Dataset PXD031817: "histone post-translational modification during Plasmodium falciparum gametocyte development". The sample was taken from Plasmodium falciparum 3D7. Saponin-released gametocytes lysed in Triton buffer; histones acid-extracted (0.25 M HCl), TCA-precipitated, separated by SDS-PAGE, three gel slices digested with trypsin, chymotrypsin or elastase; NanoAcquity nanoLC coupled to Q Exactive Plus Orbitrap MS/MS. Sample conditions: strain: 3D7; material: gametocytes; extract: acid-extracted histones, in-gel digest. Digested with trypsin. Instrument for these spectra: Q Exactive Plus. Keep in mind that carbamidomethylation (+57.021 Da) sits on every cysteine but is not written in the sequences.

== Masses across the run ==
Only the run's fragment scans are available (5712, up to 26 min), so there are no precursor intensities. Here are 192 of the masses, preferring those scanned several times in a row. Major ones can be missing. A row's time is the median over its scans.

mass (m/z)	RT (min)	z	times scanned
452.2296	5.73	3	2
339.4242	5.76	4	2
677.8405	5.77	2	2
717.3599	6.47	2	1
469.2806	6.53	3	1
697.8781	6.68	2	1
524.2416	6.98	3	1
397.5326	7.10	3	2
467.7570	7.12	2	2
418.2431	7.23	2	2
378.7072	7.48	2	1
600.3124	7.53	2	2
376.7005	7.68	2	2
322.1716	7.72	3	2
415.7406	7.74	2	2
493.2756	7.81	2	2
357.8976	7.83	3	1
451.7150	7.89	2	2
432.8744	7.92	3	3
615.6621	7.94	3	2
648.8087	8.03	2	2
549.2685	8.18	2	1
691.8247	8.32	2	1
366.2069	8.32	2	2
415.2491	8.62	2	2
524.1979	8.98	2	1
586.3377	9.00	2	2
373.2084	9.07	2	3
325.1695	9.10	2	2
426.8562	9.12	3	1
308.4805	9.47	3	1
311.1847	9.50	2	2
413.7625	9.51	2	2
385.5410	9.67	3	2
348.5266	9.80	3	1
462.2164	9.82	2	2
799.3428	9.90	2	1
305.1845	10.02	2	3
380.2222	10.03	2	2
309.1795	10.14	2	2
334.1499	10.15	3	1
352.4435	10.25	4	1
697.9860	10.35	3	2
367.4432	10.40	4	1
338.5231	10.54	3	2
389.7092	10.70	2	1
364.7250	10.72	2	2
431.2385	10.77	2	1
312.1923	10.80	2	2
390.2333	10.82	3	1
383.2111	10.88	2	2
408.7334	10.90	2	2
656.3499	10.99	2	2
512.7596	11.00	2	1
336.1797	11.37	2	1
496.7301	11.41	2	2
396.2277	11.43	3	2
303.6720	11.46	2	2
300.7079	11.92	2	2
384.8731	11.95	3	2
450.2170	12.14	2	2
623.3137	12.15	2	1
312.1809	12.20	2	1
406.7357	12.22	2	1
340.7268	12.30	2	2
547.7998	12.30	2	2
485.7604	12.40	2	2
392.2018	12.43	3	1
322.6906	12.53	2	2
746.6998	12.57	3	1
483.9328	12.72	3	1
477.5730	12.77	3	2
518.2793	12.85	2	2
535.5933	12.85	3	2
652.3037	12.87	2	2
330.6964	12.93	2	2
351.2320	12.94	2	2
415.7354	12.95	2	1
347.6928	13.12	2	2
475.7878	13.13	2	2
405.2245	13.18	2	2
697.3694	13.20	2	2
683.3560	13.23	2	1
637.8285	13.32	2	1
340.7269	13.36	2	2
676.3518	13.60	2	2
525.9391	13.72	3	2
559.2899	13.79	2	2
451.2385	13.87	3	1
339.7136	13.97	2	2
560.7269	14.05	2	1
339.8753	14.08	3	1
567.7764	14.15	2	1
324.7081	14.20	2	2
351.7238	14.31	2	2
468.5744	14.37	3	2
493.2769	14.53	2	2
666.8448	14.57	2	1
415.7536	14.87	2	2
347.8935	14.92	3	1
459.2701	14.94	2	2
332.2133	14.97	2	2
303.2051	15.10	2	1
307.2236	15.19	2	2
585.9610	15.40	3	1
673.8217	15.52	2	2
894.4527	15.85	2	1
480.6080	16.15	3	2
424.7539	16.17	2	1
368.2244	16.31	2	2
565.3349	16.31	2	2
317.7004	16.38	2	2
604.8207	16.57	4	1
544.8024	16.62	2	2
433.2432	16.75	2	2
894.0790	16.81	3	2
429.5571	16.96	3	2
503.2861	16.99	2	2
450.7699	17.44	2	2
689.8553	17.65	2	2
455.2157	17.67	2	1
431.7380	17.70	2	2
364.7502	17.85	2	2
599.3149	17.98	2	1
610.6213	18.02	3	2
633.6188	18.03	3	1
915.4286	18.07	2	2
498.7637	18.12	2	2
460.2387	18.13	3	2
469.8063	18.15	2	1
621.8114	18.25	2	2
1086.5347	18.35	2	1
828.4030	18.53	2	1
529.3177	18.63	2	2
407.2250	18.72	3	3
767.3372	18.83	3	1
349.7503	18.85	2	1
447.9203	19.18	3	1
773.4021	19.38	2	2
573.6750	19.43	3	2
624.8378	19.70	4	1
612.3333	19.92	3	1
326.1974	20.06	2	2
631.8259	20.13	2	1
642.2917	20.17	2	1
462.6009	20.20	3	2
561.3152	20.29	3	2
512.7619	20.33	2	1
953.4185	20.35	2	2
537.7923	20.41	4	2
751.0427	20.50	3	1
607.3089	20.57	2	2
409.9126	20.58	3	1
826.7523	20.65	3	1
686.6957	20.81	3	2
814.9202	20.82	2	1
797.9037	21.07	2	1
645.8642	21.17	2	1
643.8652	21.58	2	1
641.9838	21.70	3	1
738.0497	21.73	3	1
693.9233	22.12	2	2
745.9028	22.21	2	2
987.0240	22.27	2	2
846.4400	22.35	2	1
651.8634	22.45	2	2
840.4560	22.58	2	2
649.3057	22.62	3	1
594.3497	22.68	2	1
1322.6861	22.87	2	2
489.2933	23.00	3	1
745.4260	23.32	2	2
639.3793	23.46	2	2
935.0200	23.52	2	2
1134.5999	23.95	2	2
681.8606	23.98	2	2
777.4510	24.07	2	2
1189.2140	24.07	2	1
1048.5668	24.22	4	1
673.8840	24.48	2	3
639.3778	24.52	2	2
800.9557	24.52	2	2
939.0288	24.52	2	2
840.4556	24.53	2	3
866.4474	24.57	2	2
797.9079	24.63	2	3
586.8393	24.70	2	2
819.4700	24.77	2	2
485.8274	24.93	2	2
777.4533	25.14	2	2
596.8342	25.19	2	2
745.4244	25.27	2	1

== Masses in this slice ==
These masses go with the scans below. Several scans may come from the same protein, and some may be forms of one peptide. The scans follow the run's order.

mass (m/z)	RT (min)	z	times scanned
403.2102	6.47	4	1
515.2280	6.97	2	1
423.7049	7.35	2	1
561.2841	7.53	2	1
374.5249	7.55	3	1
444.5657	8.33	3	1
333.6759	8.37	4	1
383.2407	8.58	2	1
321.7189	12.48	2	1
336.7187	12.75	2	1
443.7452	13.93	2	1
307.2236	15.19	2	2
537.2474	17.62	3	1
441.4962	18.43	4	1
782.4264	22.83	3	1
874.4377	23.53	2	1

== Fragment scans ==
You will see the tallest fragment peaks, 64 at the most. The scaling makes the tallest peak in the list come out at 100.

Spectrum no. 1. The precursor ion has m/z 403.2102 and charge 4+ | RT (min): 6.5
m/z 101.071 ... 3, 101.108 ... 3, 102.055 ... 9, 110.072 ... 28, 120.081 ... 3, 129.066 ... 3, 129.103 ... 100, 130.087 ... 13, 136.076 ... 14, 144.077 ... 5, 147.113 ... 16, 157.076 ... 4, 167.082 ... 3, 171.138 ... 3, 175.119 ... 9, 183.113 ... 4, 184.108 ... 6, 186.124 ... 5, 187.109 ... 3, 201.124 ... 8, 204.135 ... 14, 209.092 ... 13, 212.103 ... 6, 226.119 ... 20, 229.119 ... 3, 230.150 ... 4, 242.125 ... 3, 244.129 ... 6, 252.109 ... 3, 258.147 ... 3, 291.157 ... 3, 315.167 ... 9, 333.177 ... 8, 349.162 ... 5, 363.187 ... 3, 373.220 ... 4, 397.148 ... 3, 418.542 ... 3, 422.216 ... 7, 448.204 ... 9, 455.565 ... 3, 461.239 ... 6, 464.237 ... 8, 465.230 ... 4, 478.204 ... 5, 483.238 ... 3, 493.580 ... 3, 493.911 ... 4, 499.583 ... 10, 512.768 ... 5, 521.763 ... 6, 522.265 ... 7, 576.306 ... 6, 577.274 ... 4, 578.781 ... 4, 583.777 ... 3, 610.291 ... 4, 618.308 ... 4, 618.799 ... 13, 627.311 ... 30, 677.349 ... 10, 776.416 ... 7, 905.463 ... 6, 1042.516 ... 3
Top hit: IDKPNHEVTKDEGK (0.99)
From: Ras-related protein Rab-18 (PF3D7_0807300, Q7K6B0)
Interpreted peaks: 101.108 immonium K, 102.055 immonium E, 110.072 immonium H, 129.103 y1-H2O, 130.087 y1-NH3, 147.113 y1, 184.108 int(PN-CO), 186.124 y2-H2O, 187.109 y2-NH3, 201.124 a2, 204.135 y2, 212.103 int(PN), 229.119 b2, 230.150 int(TK), 244.129 int(DK), 252.109 int(NH), 315.167 y3-H2O, 333.177 y3, 349.162 int(PNH), 418.542 y11^3, 448.204 y4, 461.239 y12^3, 478.204 int(PNHE), 499.583 y13^3, 521.763 y9^2, 522.265 y9^2 isotope, 576.306 y5, 577.274 int(PNHEV), 578.781 y10^2, 618.308 y11-H2O^2, 618.799 y11-NH3^2, 627.311 y11^2, 677.349 y6, 776.416 y7, 905.463 y8, 1042.516 y9

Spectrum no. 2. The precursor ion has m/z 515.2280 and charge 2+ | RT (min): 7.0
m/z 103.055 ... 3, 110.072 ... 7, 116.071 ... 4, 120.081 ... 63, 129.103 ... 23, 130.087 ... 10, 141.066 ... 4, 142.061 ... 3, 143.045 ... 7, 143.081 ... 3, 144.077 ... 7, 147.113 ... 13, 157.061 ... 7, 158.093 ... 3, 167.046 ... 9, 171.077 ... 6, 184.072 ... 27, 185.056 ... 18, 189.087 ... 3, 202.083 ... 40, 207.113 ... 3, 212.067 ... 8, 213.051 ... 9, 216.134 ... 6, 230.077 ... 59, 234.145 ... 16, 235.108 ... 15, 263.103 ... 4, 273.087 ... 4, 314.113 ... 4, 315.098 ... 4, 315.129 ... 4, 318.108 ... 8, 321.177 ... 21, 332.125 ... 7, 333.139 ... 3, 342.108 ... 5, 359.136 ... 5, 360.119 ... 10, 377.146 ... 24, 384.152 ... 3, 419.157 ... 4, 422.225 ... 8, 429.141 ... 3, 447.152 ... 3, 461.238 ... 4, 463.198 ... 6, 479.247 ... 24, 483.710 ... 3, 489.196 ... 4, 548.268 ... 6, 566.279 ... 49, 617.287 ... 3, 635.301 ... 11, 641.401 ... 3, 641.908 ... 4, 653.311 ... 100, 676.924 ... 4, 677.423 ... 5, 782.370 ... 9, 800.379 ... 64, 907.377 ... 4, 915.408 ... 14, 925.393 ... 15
Top hit: NDFSSGTSSK (0.99)
From: Glycerol-3-phosphate dehydrogenase (PF3D7_0306400, O97245)
Interpreted peaks: 120.081 immonium F, 129.103 y1-H2O, 130.087 y1-NH3, 147.113 y1, 171.077 int(TS-H2O), 189.087 int(TS), 202.083 a2, 207.113 int(FS-CO), 212.067 b2-H2O, 213.051 b2-NH3, 216.134 y2-H2O, 230.077 b2, 234.145 y2, 235.108 int(FS), 263.103 int(DF), 321.177 y3, 333.139 int(SSGT), 359.136 b3-H2O, 360.119 b3-NH3, 377.146 b3, 422.225 y4, 447.152 b4-NH3, 461.238 y5-H2O, 479.247 y5, 548.268 y6-H2O, 566.279 y6, 635.301 y7-H2O, 653.311 y7, 782.370 y8-H2O, 800.379 y8, 915.408 y9

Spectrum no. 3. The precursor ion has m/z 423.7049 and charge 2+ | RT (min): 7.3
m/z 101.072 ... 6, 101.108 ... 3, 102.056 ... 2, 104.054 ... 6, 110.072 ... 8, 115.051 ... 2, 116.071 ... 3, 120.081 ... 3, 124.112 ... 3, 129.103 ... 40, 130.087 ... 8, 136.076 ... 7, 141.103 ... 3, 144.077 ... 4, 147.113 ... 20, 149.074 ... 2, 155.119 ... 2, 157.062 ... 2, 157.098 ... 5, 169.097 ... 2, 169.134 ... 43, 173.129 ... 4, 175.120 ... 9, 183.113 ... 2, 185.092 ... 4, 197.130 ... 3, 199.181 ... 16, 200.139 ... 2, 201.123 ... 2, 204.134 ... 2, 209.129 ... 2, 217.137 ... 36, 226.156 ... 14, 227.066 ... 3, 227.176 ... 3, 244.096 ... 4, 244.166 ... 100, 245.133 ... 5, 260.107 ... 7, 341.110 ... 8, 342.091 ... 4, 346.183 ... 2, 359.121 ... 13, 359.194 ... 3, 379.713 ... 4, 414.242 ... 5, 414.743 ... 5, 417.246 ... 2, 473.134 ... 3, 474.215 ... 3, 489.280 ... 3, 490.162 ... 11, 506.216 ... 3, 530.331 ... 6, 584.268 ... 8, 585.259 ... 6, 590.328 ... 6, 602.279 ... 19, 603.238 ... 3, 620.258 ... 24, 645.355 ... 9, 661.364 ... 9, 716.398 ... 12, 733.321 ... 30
Top hit: IMQDDPK (0.99)
From: Glycerol-3-phosphate dehydrogenase (PF3D7_0306400, O97245)
Interpreted peaks: 101.072 immonium Q, 101.108 immonium K, 104.054 immonium M, 129.103 y1-H2O, 130.087 y1-NH3, 147.113 y1, 217.137 a2, 226.156 y2-H2O, 244.166 y2, 245.133 b2, 260.107 int(MQ), 359.121 int(QDD), 359.194 y3, 474.215 y4, 490.162 int(MQDD), 584.268 y5-H2O, 585.259 y5-NH3, 602.279 y5, 603.238 b5, 733.321 y6

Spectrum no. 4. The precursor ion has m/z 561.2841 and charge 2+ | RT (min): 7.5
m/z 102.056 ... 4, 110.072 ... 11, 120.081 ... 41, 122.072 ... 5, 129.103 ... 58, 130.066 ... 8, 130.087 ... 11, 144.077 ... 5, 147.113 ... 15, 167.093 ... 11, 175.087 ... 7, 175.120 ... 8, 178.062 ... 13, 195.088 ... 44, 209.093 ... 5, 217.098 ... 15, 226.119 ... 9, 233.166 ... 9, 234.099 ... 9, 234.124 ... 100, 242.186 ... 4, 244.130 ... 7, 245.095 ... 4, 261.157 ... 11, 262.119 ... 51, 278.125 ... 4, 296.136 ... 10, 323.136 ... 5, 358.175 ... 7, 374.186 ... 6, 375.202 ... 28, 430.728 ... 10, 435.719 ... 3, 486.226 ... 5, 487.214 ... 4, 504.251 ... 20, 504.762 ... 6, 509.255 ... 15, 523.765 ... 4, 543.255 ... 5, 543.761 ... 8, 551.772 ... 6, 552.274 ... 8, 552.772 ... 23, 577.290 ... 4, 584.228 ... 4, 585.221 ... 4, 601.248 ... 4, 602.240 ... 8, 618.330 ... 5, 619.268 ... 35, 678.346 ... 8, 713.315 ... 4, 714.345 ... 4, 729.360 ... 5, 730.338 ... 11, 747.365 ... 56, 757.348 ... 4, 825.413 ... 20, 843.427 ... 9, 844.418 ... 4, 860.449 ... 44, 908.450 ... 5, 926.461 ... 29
Top hit: NFIKDENNK (0.99)
From: Glycerol-3-phosphate dehydrogenase (PF3D7_0306400, O97245)
Interpreted peaks: 102.056 immonium E, 120.081 immonium F, 129.103 y1-H2O, 130.087 y1-NH3, 147.113 y1, 234.124 a2, 242.186 int(IK), 244.130 y2-NH3, 245.095 b2-NH3, 261.157 y2, 262.119 b2, 358.175 b3-NH3, 374.186 b6^2, 375.202 b3, 430.728 y7^2, 486.226 y4-H2O, 487.214 y4-NH3, 504.251 y4, 552.274 p-H2O^2, 552.772 p-NH3^2, 601.248 y5-H2O, 602.240 y5-NH3, 618.330 b5, 619.268 y5, 729.360 b6-H2O, 730.338 b6-NH3, 747.365 b6, 843.427 y7-NH3, 860.449 y7

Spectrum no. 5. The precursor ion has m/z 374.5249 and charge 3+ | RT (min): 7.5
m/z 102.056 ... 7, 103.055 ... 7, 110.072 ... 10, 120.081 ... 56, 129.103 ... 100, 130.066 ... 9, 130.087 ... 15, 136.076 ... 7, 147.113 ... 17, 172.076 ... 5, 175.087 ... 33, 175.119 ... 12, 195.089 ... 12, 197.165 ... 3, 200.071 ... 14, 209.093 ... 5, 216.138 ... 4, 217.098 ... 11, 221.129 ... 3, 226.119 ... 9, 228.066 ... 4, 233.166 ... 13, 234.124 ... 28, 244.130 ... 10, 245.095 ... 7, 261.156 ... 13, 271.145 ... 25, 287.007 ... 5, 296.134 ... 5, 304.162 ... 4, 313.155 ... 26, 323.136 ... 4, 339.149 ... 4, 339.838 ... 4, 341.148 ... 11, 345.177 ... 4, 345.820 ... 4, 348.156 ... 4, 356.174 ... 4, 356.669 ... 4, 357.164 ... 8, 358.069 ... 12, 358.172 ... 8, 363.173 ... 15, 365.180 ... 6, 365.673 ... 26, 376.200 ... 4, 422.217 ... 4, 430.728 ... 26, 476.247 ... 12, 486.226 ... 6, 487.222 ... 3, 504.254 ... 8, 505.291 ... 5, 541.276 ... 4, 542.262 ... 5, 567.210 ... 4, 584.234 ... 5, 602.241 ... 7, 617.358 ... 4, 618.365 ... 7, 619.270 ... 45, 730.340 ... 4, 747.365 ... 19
Same neutral mass as scan 4, in a different charge state and at about the same time. Recurring here: that scan's b6, y1, y2, y5 and y7^2.
Top hit: NFIKDENNK (0.99)
From: Glycerol-3-phosphate dehydrogenase (PF3D7_0306400, O97245)
Interpreted peaks: 102.056 immonium E, 120.081 immonium F, 129.103 y1-H2O, 130.087 y1-NH3, 147.113 y1, 234.124 a2, 244.130 y2-NH3, 245.095 b2-NH3, 261.156 y2, 365.180 b6-H2O^2, 365.673 b6-NH3^2, 422.217 y7-NH3^2, 430.728 y7^2, 602.241 y5-NH3, 619.270 y5, 730.340 b6-NH3, 747.365 b6

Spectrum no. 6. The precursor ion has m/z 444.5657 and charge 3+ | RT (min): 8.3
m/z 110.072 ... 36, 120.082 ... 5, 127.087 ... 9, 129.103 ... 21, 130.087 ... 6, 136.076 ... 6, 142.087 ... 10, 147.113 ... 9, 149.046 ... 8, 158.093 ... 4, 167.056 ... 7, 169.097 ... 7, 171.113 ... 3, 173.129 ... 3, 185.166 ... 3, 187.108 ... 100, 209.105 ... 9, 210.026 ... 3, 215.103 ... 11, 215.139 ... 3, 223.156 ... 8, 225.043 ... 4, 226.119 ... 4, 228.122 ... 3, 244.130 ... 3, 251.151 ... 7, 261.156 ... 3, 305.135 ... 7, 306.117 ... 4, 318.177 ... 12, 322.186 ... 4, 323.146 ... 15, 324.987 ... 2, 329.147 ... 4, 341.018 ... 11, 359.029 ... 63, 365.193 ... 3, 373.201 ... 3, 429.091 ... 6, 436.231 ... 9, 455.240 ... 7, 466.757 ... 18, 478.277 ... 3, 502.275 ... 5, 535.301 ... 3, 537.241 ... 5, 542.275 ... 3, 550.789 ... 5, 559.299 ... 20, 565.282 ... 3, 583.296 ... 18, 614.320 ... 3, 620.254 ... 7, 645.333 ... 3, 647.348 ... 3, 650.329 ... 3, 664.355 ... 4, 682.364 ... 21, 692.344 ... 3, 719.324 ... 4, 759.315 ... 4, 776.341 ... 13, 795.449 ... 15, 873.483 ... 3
Top hit: DVNAHIVGAHGNK (0.99)
From: L-lactate dehydrogenase (PF3D7_1324900, Q76NM3)
Interpreted peaks: 110.072 immonium H, 129.103 y1-H2O, 130.087 y1-NH3, 147.113 y1, 187.108 a2, 209.105 int(AH), 215.103 b2, 223.156 int(HI-CO), 228.122 y4^2, 244.130 y2-NH3, 251.151 int(HI), 261.156 y2, 318.177 y3, 322.186 int(AHI), 323.146 int(NAH), 329.147 b3, 365.193 int(VGAH), 373.201 y11^3, 436.231 int(NAHI), 455.240 y4, 466.757 y9^2, 502.275 y10^2, 537.241 b5, 550.789 y11-NH3^2, 559.299 y11^2, 583.296 y6, 650.329 b6, 682.364 y7, 795.449 y8

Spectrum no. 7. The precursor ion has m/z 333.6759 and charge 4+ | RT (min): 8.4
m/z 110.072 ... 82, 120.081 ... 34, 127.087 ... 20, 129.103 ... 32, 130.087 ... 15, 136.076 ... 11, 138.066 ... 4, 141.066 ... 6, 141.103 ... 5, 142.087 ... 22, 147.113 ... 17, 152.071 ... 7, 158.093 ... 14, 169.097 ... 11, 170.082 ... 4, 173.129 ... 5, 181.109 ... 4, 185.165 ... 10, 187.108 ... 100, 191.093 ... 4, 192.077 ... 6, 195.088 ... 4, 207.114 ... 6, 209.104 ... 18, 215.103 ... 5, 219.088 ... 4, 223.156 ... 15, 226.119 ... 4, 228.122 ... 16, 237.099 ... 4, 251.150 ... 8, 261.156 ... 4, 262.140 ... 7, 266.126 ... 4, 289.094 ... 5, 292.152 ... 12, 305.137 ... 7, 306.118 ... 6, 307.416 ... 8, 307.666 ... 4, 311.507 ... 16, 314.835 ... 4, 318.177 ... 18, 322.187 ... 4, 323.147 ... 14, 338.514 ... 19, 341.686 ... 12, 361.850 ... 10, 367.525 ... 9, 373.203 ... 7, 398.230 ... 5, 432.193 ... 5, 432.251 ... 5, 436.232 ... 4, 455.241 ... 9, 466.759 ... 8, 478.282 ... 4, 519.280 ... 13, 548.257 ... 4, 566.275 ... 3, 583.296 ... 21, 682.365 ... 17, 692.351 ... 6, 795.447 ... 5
The same neutral mass as scan 6, at another charge and at about the same time. Shared peaks include scan 6's y3, y4, y4^2, y6, y7, y8, y9^2 and y11^3.
Top hit: DVNAHIVGAHGNK (0.99)
From: L-lactate dehydrogenase (PF3D7_1324900, Q76NM3)
Interpreted peaks: 110.072 immonium H, 129.103 y1-H2O, 130.087 y1-NH3, 147.113 y1, 181.109 int(AH-CO), 187.108 a2, 195.088 int(HG), 209.104 int(AH), 215.103 b2, 223.156 int(HI-CO), 228.122 y4^2, 251.150 int(HI), 261.156 y2, 266.126 int(GAH), 292.152 y6^2, 311.507 y9^3, 318.177 y3, 322.187 int(AHI), 323.147 int(NAH), 341.686 y7^2, 373.203 y11^3, 398.230 y8^2, 436.232 int(NAHI), 455.241 y4, 466.759 y9^2, 566.275 y6-NH3, 583.296 y6, 682.365 y7, 795.447 y8

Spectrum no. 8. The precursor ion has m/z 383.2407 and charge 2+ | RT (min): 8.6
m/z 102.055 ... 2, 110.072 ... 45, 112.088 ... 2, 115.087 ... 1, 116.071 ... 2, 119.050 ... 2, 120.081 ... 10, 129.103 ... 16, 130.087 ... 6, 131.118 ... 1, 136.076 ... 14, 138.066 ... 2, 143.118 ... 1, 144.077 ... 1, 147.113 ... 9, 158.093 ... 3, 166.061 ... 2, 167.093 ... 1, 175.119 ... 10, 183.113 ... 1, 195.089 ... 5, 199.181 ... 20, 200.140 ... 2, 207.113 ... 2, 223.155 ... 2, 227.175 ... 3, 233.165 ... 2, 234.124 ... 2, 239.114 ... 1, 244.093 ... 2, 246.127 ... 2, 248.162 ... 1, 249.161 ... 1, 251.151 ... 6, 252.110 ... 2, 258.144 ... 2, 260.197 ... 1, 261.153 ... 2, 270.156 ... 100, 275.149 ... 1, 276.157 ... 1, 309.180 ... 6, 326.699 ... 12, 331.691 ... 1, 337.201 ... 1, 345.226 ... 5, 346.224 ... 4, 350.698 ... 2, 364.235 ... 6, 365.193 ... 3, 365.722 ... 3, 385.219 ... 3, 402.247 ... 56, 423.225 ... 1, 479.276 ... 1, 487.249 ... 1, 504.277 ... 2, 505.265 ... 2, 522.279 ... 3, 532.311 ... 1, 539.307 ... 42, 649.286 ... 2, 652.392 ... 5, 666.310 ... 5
Top hit: LLHGGIR (0.75); or something unlisted (0.25)
From: Glycerol-3-phosphate dehydrogenase (PF3D7_0306400, O97245), if the peptide is right
Interpreted peaks: 110.072 immonium H, 112.088 immonium R-NH3, 158.093 y1-NH3, 167.093 int(HG-CO), 175.119 y1, 195.089 int(HG), 199.181 a2, 223.155 int(LH-CO), 227.175 b2, 251.151 int(LH), 252.110 int(HGG), 270.156 y5^2, 326.699 y6^2, 345.226 y3, 346.224 b3-H2O, 364.235 b3, 365.193 int(LHGG), 385.219 y4-NH3, 402.247 y4, 522.279 y5-NH3, 539.307 y5, 652.392 y6

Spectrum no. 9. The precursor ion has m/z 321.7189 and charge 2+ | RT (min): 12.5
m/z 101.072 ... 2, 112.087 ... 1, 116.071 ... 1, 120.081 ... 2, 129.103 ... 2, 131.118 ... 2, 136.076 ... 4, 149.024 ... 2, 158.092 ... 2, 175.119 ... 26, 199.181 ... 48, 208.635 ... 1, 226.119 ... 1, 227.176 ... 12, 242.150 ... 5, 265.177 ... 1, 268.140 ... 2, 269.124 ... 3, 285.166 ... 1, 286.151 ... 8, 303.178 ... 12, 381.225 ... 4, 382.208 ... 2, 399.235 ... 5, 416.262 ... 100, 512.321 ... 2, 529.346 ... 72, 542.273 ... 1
Top hit: none found

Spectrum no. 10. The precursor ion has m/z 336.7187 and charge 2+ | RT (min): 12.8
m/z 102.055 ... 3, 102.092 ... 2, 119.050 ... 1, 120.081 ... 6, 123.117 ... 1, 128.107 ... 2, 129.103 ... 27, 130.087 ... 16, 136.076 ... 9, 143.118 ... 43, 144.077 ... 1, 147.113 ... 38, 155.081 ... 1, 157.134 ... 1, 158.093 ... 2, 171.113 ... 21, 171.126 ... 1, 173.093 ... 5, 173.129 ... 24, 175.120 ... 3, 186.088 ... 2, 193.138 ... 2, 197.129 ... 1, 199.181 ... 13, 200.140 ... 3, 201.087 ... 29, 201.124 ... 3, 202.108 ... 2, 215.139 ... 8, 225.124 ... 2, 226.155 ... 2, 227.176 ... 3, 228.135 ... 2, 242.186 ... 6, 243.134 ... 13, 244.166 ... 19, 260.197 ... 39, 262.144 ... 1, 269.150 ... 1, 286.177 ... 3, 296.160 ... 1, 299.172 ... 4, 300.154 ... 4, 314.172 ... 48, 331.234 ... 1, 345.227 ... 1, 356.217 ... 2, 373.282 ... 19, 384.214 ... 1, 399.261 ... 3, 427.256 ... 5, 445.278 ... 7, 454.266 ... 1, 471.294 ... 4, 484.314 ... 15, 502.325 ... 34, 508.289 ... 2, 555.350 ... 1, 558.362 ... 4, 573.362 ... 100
Top hit: not identified

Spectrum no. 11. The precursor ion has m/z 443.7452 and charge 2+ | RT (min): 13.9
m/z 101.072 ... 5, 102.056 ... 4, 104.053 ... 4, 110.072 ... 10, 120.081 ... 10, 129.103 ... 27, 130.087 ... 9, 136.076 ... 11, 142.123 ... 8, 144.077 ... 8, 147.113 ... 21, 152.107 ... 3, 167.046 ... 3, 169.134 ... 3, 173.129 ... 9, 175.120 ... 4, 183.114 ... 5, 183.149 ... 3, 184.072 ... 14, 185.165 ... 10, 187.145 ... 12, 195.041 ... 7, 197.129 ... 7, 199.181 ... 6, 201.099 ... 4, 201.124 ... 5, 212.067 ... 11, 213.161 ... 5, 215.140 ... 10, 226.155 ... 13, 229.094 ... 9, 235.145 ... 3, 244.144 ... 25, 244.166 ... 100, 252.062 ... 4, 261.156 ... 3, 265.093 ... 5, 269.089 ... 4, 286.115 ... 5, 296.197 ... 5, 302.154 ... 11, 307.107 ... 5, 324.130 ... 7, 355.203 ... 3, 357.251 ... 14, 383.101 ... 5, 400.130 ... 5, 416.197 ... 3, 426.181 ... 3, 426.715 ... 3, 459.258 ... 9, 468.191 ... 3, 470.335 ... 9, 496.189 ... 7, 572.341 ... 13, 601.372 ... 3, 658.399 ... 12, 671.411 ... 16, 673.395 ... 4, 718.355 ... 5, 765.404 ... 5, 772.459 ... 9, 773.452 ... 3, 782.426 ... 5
Top hit: NNGMIIPK (0.99)
From: Glycerol-3-phosphate dehydrogenase (PF3D7_0306400, O97245)
Interpreted peaks: 104.053 immonium M, 129.103 y1-H2O, 130.087 y1-NH3, 147.113 y1, 201.099 a2, 212.067 b2-NH3, 226.155 y2-H2O, 229.094 b2, 244.166 y2, 269.089 b3-NH3, 286.115 b3, 302.154 int(GMI), 357.251 y3, 400.130 b4-NH3, 416.197 int(NGMI), 470.335 y4, 601.372 y5, 658.399 y6

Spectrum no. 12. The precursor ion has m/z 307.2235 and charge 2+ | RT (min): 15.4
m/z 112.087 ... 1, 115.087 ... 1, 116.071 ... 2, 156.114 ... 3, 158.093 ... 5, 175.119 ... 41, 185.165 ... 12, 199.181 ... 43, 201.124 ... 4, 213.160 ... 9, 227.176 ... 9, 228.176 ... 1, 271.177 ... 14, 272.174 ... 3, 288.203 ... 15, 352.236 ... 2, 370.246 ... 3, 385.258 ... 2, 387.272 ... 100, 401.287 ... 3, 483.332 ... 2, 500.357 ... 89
Top hit: not identified

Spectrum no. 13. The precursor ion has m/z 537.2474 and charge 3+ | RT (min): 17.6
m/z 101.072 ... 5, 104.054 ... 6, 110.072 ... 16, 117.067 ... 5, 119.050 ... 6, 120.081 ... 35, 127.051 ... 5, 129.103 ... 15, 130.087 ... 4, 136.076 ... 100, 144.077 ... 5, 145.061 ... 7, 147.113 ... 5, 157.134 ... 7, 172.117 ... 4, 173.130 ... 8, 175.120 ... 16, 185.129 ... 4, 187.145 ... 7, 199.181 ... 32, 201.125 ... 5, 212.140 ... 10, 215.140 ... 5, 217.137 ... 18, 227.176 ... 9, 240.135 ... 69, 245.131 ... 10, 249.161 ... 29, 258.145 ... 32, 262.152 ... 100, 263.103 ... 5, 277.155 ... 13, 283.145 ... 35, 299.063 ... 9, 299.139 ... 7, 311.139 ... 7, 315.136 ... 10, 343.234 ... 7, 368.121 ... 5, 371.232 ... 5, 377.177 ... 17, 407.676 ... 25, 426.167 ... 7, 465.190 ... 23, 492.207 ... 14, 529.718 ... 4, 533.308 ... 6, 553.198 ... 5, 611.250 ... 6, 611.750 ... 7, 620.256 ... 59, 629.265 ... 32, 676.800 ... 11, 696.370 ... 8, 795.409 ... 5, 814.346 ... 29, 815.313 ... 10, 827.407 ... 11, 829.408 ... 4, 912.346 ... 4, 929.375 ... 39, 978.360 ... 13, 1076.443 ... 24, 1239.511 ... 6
Top hit: GSLIYFDGQHDDSR (0.99)
From: Glycerol-3-phosphate dehydrogenase (PF3D7_0306400, O97245)
Interpreted peaks: 101.072 immonium Q, 110.072 immonium H, 117.067 a2, 120.081 immonium F, 127.051 b2-H2O, 136.076 immonium Y, 145.061 b2, 173.130 int(SL-CO), 175.120 y1, 199.181 int(LI-CO), 201.125 int(SL), 227.176 int(LI), 240.135 b3-H2O, 249.161 int(IY-CO), 258.145 b3, 262.152 y2, 263.103 int(FD), 277.155 int(IY), 283.145 int(YF-CO), 311.139 int(YF), 315.136 y5^2, 343.234 a4, 368.121 int(HDD), 371.232 b4, 377.177 y3, 407.676 y7^2, 426.167 int(YFD), 465.190 y8^2, 492.207 y4, 529.718 y9-H2O^2, 611.250 y5-H2O, 620.256 y10^2, 629.265 y5, 676.800 y11^2, 814.346 y7, 912.346 y8-NH3, 929.375 y8, 1076.443 y9, 1239.511 y10

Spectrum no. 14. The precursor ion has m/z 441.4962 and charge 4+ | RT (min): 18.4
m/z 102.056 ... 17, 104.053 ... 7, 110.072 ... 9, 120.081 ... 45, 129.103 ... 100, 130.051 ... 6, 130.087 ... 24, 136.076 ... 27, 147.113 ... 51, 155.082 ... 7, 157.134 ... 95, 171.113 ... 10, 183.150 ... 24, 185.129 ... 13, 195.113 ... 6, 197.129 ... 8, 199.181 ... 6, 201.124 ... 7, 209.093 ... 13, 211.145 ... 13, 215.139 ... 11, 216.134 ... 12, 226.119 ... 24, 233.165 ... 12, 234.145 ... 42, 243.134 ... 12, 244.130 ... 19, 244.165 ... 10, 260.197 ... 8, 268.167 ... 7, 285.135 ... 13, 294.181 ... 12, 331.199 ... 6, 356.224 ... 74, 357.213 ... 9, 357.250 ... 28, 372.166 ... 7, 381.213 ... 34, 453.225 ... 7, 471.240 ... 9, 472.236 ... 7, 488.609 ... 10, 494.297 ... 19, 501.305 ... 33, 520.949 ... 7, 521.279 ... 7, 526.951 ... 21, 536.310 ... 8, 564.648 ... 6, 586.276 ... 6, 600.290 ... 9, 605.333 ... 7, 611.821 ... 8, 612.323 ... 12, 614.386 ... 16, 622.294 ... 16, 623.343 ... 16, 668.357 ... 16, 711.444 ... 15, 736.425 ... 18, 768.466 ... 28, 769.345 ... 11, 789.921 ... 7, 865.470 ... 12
Top hit: AIDKINDKEIEIFSK (0.99)
From: Glycerol-3-phosphate dehydrogenase (PF3D7_0306400, O97245)
Interpreted peaks: 102.056 immonium E, 120.081 immonium F, 129.103 y1-H2O, 130.087 y1-NH3, 147.113 y1, 157.134 a2, 185.129 b2, 216.134 y2-H2O, 234.145 y2, 357.213 int(IDK), 381.213 y3, 488.609 y12^3, 494.297 y4, 526.951 y13^3, 564.648 y14^3, 605.333 y5-H2O, 611.821 y10^2, 612.323 y10^2 isotope, 623.343 y5, 668.357 y11^2, 736.425 y6, 789.921 y13^2, 865.470 y7

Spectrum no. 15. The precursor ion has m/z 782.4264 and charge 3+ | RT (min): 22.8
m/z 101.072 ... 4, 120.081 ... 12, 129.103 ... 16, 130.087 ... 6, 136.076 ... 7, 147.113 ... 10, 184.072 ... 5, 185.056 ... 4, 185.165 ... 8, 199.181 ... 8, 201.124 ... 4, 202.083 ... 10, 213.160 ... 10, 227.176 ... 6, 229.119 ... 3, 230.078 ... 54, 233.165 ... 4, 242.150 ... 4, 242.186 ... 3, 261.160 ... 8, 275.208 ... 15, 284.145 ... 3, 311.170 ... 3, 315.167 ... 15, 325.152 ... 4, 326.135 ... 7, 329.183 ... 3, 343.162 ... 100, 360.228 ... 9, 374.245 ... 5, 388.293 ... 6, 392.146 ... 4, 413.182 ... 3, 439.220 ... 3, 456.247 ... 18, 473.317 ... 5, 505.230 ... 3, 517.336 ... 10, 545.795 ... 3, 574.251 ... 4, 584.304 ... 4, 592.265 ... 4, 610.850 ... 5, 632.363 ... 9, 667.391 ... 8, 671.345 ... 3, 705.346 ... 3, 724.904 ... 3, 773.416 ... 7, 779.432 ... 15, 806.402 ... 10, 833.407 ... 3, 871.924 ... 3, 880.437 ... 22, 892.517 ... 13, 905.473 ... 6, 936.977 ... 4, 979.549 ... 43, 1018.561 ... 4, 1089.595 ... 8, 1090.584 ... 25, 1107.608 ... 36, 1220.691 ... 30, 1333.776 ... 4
Top hit: VLFLLPWENNTLVGTTDEKR (0.90)
From: Glycerol-3-phosphate dehydrogenase (PF3D7_0306400, O97245)
Interpreted peaks: 120.081 immonium F, 185.165 a2, 213.160 b2, 360.228 b3, 473.317 b4, 806.402 y7, 871.924 y15-NH3^2, 880.437 y15^2, 905.473 y8, 936.977 y16^2, 1018.561 y9

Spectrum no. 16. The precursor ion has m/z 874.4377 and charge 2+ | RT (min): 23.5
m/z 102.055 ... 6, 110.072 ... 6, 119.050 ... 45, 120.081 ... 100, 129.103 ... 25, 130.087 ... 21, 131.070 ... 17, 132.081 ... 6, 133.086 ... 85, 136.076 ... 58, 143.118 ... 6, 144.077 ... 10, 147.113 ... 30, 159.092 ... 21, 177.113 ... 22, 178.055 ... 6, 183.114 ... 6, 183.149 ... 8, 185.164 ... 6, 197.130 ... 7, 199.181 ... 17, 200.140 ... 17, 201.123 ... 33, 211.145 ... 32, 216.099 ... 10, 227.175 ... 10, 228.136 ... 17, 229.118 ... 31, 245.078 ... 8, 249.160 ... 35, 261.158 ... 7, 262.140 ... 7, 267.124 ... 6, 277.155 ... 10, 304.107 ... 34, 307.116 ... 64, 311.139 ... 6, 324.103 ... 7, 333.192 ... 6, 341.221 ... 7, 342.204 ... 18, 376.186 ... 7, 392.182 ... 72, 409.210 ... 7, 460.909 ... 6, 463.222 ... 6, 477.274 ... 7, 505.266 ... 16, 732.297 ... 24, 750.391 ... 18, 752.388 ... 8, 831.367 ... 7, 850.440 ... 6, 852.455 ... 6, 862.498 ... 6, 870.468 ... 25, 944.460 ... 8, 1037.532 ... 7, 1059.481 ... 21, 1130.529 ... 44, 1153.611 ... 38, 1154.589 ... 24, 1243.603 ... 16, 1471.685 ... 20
Top hit: IYDLLADLVCYFDK (0.99)
From: Glycerol-3-phosphate dehydrogenase (PF3D7_0306400, O97245)
Interpreted peaks: 120.081 immonium F, 129.103 y1-H2O, 130.087 y1-NH3, 136.076 immonium Y, 147.113 y1, 249.160 a2, 262.140 y2, 277.155 b2, 342.204 int(DLL), 392.182 b3, 409.210 y3, 477.274 a4, 505.266 b4, 732.297 y5, 831.367 y6, 944.460 y7, 1059.481 y8, 1130.529 y9, 1243.603 y10

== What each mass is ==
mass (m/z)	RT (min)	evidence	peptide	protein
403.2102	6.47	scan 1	IDKPNHEVTKDEGK	Ras-related protein Rab-18 (Q7K6B0)
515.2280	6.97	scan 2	NDFSSGTSSK	Glycerol-3-phosphate dehydrogenase (O97245)
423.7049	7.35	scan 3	IMQDDPK	Glycerol-3-phosphate dehydrogenase (O97245)
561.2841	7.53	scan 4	NFIKDENNK	Glycerol-3-phosphate dehydrogenase (O97245)
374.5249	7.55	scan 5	NFIKDENNK	Glycerol-3-phosphate dehydrogenase (O97245)
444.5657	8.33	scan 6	DVNAHIVGAHGNK	L-lactate dehydrogenase (Q76NM3)
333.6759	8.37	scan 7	DVNAHIVGAHGNK	L-lactate dehydrogenase (Q76NM3)
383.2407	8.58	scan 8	LLHGGIR (uncertain)	Glycerol-3-phosphate dehydrogenase (O97245), if the peptide is right
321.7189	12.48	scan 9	unknown	-
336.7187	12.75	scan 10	unknown	-
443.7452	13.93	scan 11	NNGMIIPK	Glycerol-3-phosphate dehydrogenase (O97245)
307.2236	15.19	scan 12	unknown	-
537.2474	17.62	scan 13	GSLIYFDGQHDDSR	Glycerol-3-phosphate dehydrogenase (O97245)
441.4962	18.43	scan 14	AIDKINDKEIEIFSK	Glycerol-3-phosphate dehydrogenase (O97245)
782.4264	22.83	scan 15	VLFLLPWENNTLVGTTDEKR	Glycerol-3-phosphate dehydrogenase (O97245)
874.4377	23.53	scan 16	IYDLLADLVCYFDK	Glycerol-3-phosphate dehydrogenase (O97245)

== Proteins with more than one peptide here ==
- Scans 2, 3, 4, 5, 11, 13, 14, 15 and 16: 8 peptides of Glycerol-3-phosphate dehydrogenase (PF3D7_0306400, O97245). These scans cover residues 89-98, 167-180, 207-220, 251-259, 265-279, 322-329 and 335-361 of its 653 residues. Scan 8 may belong here too.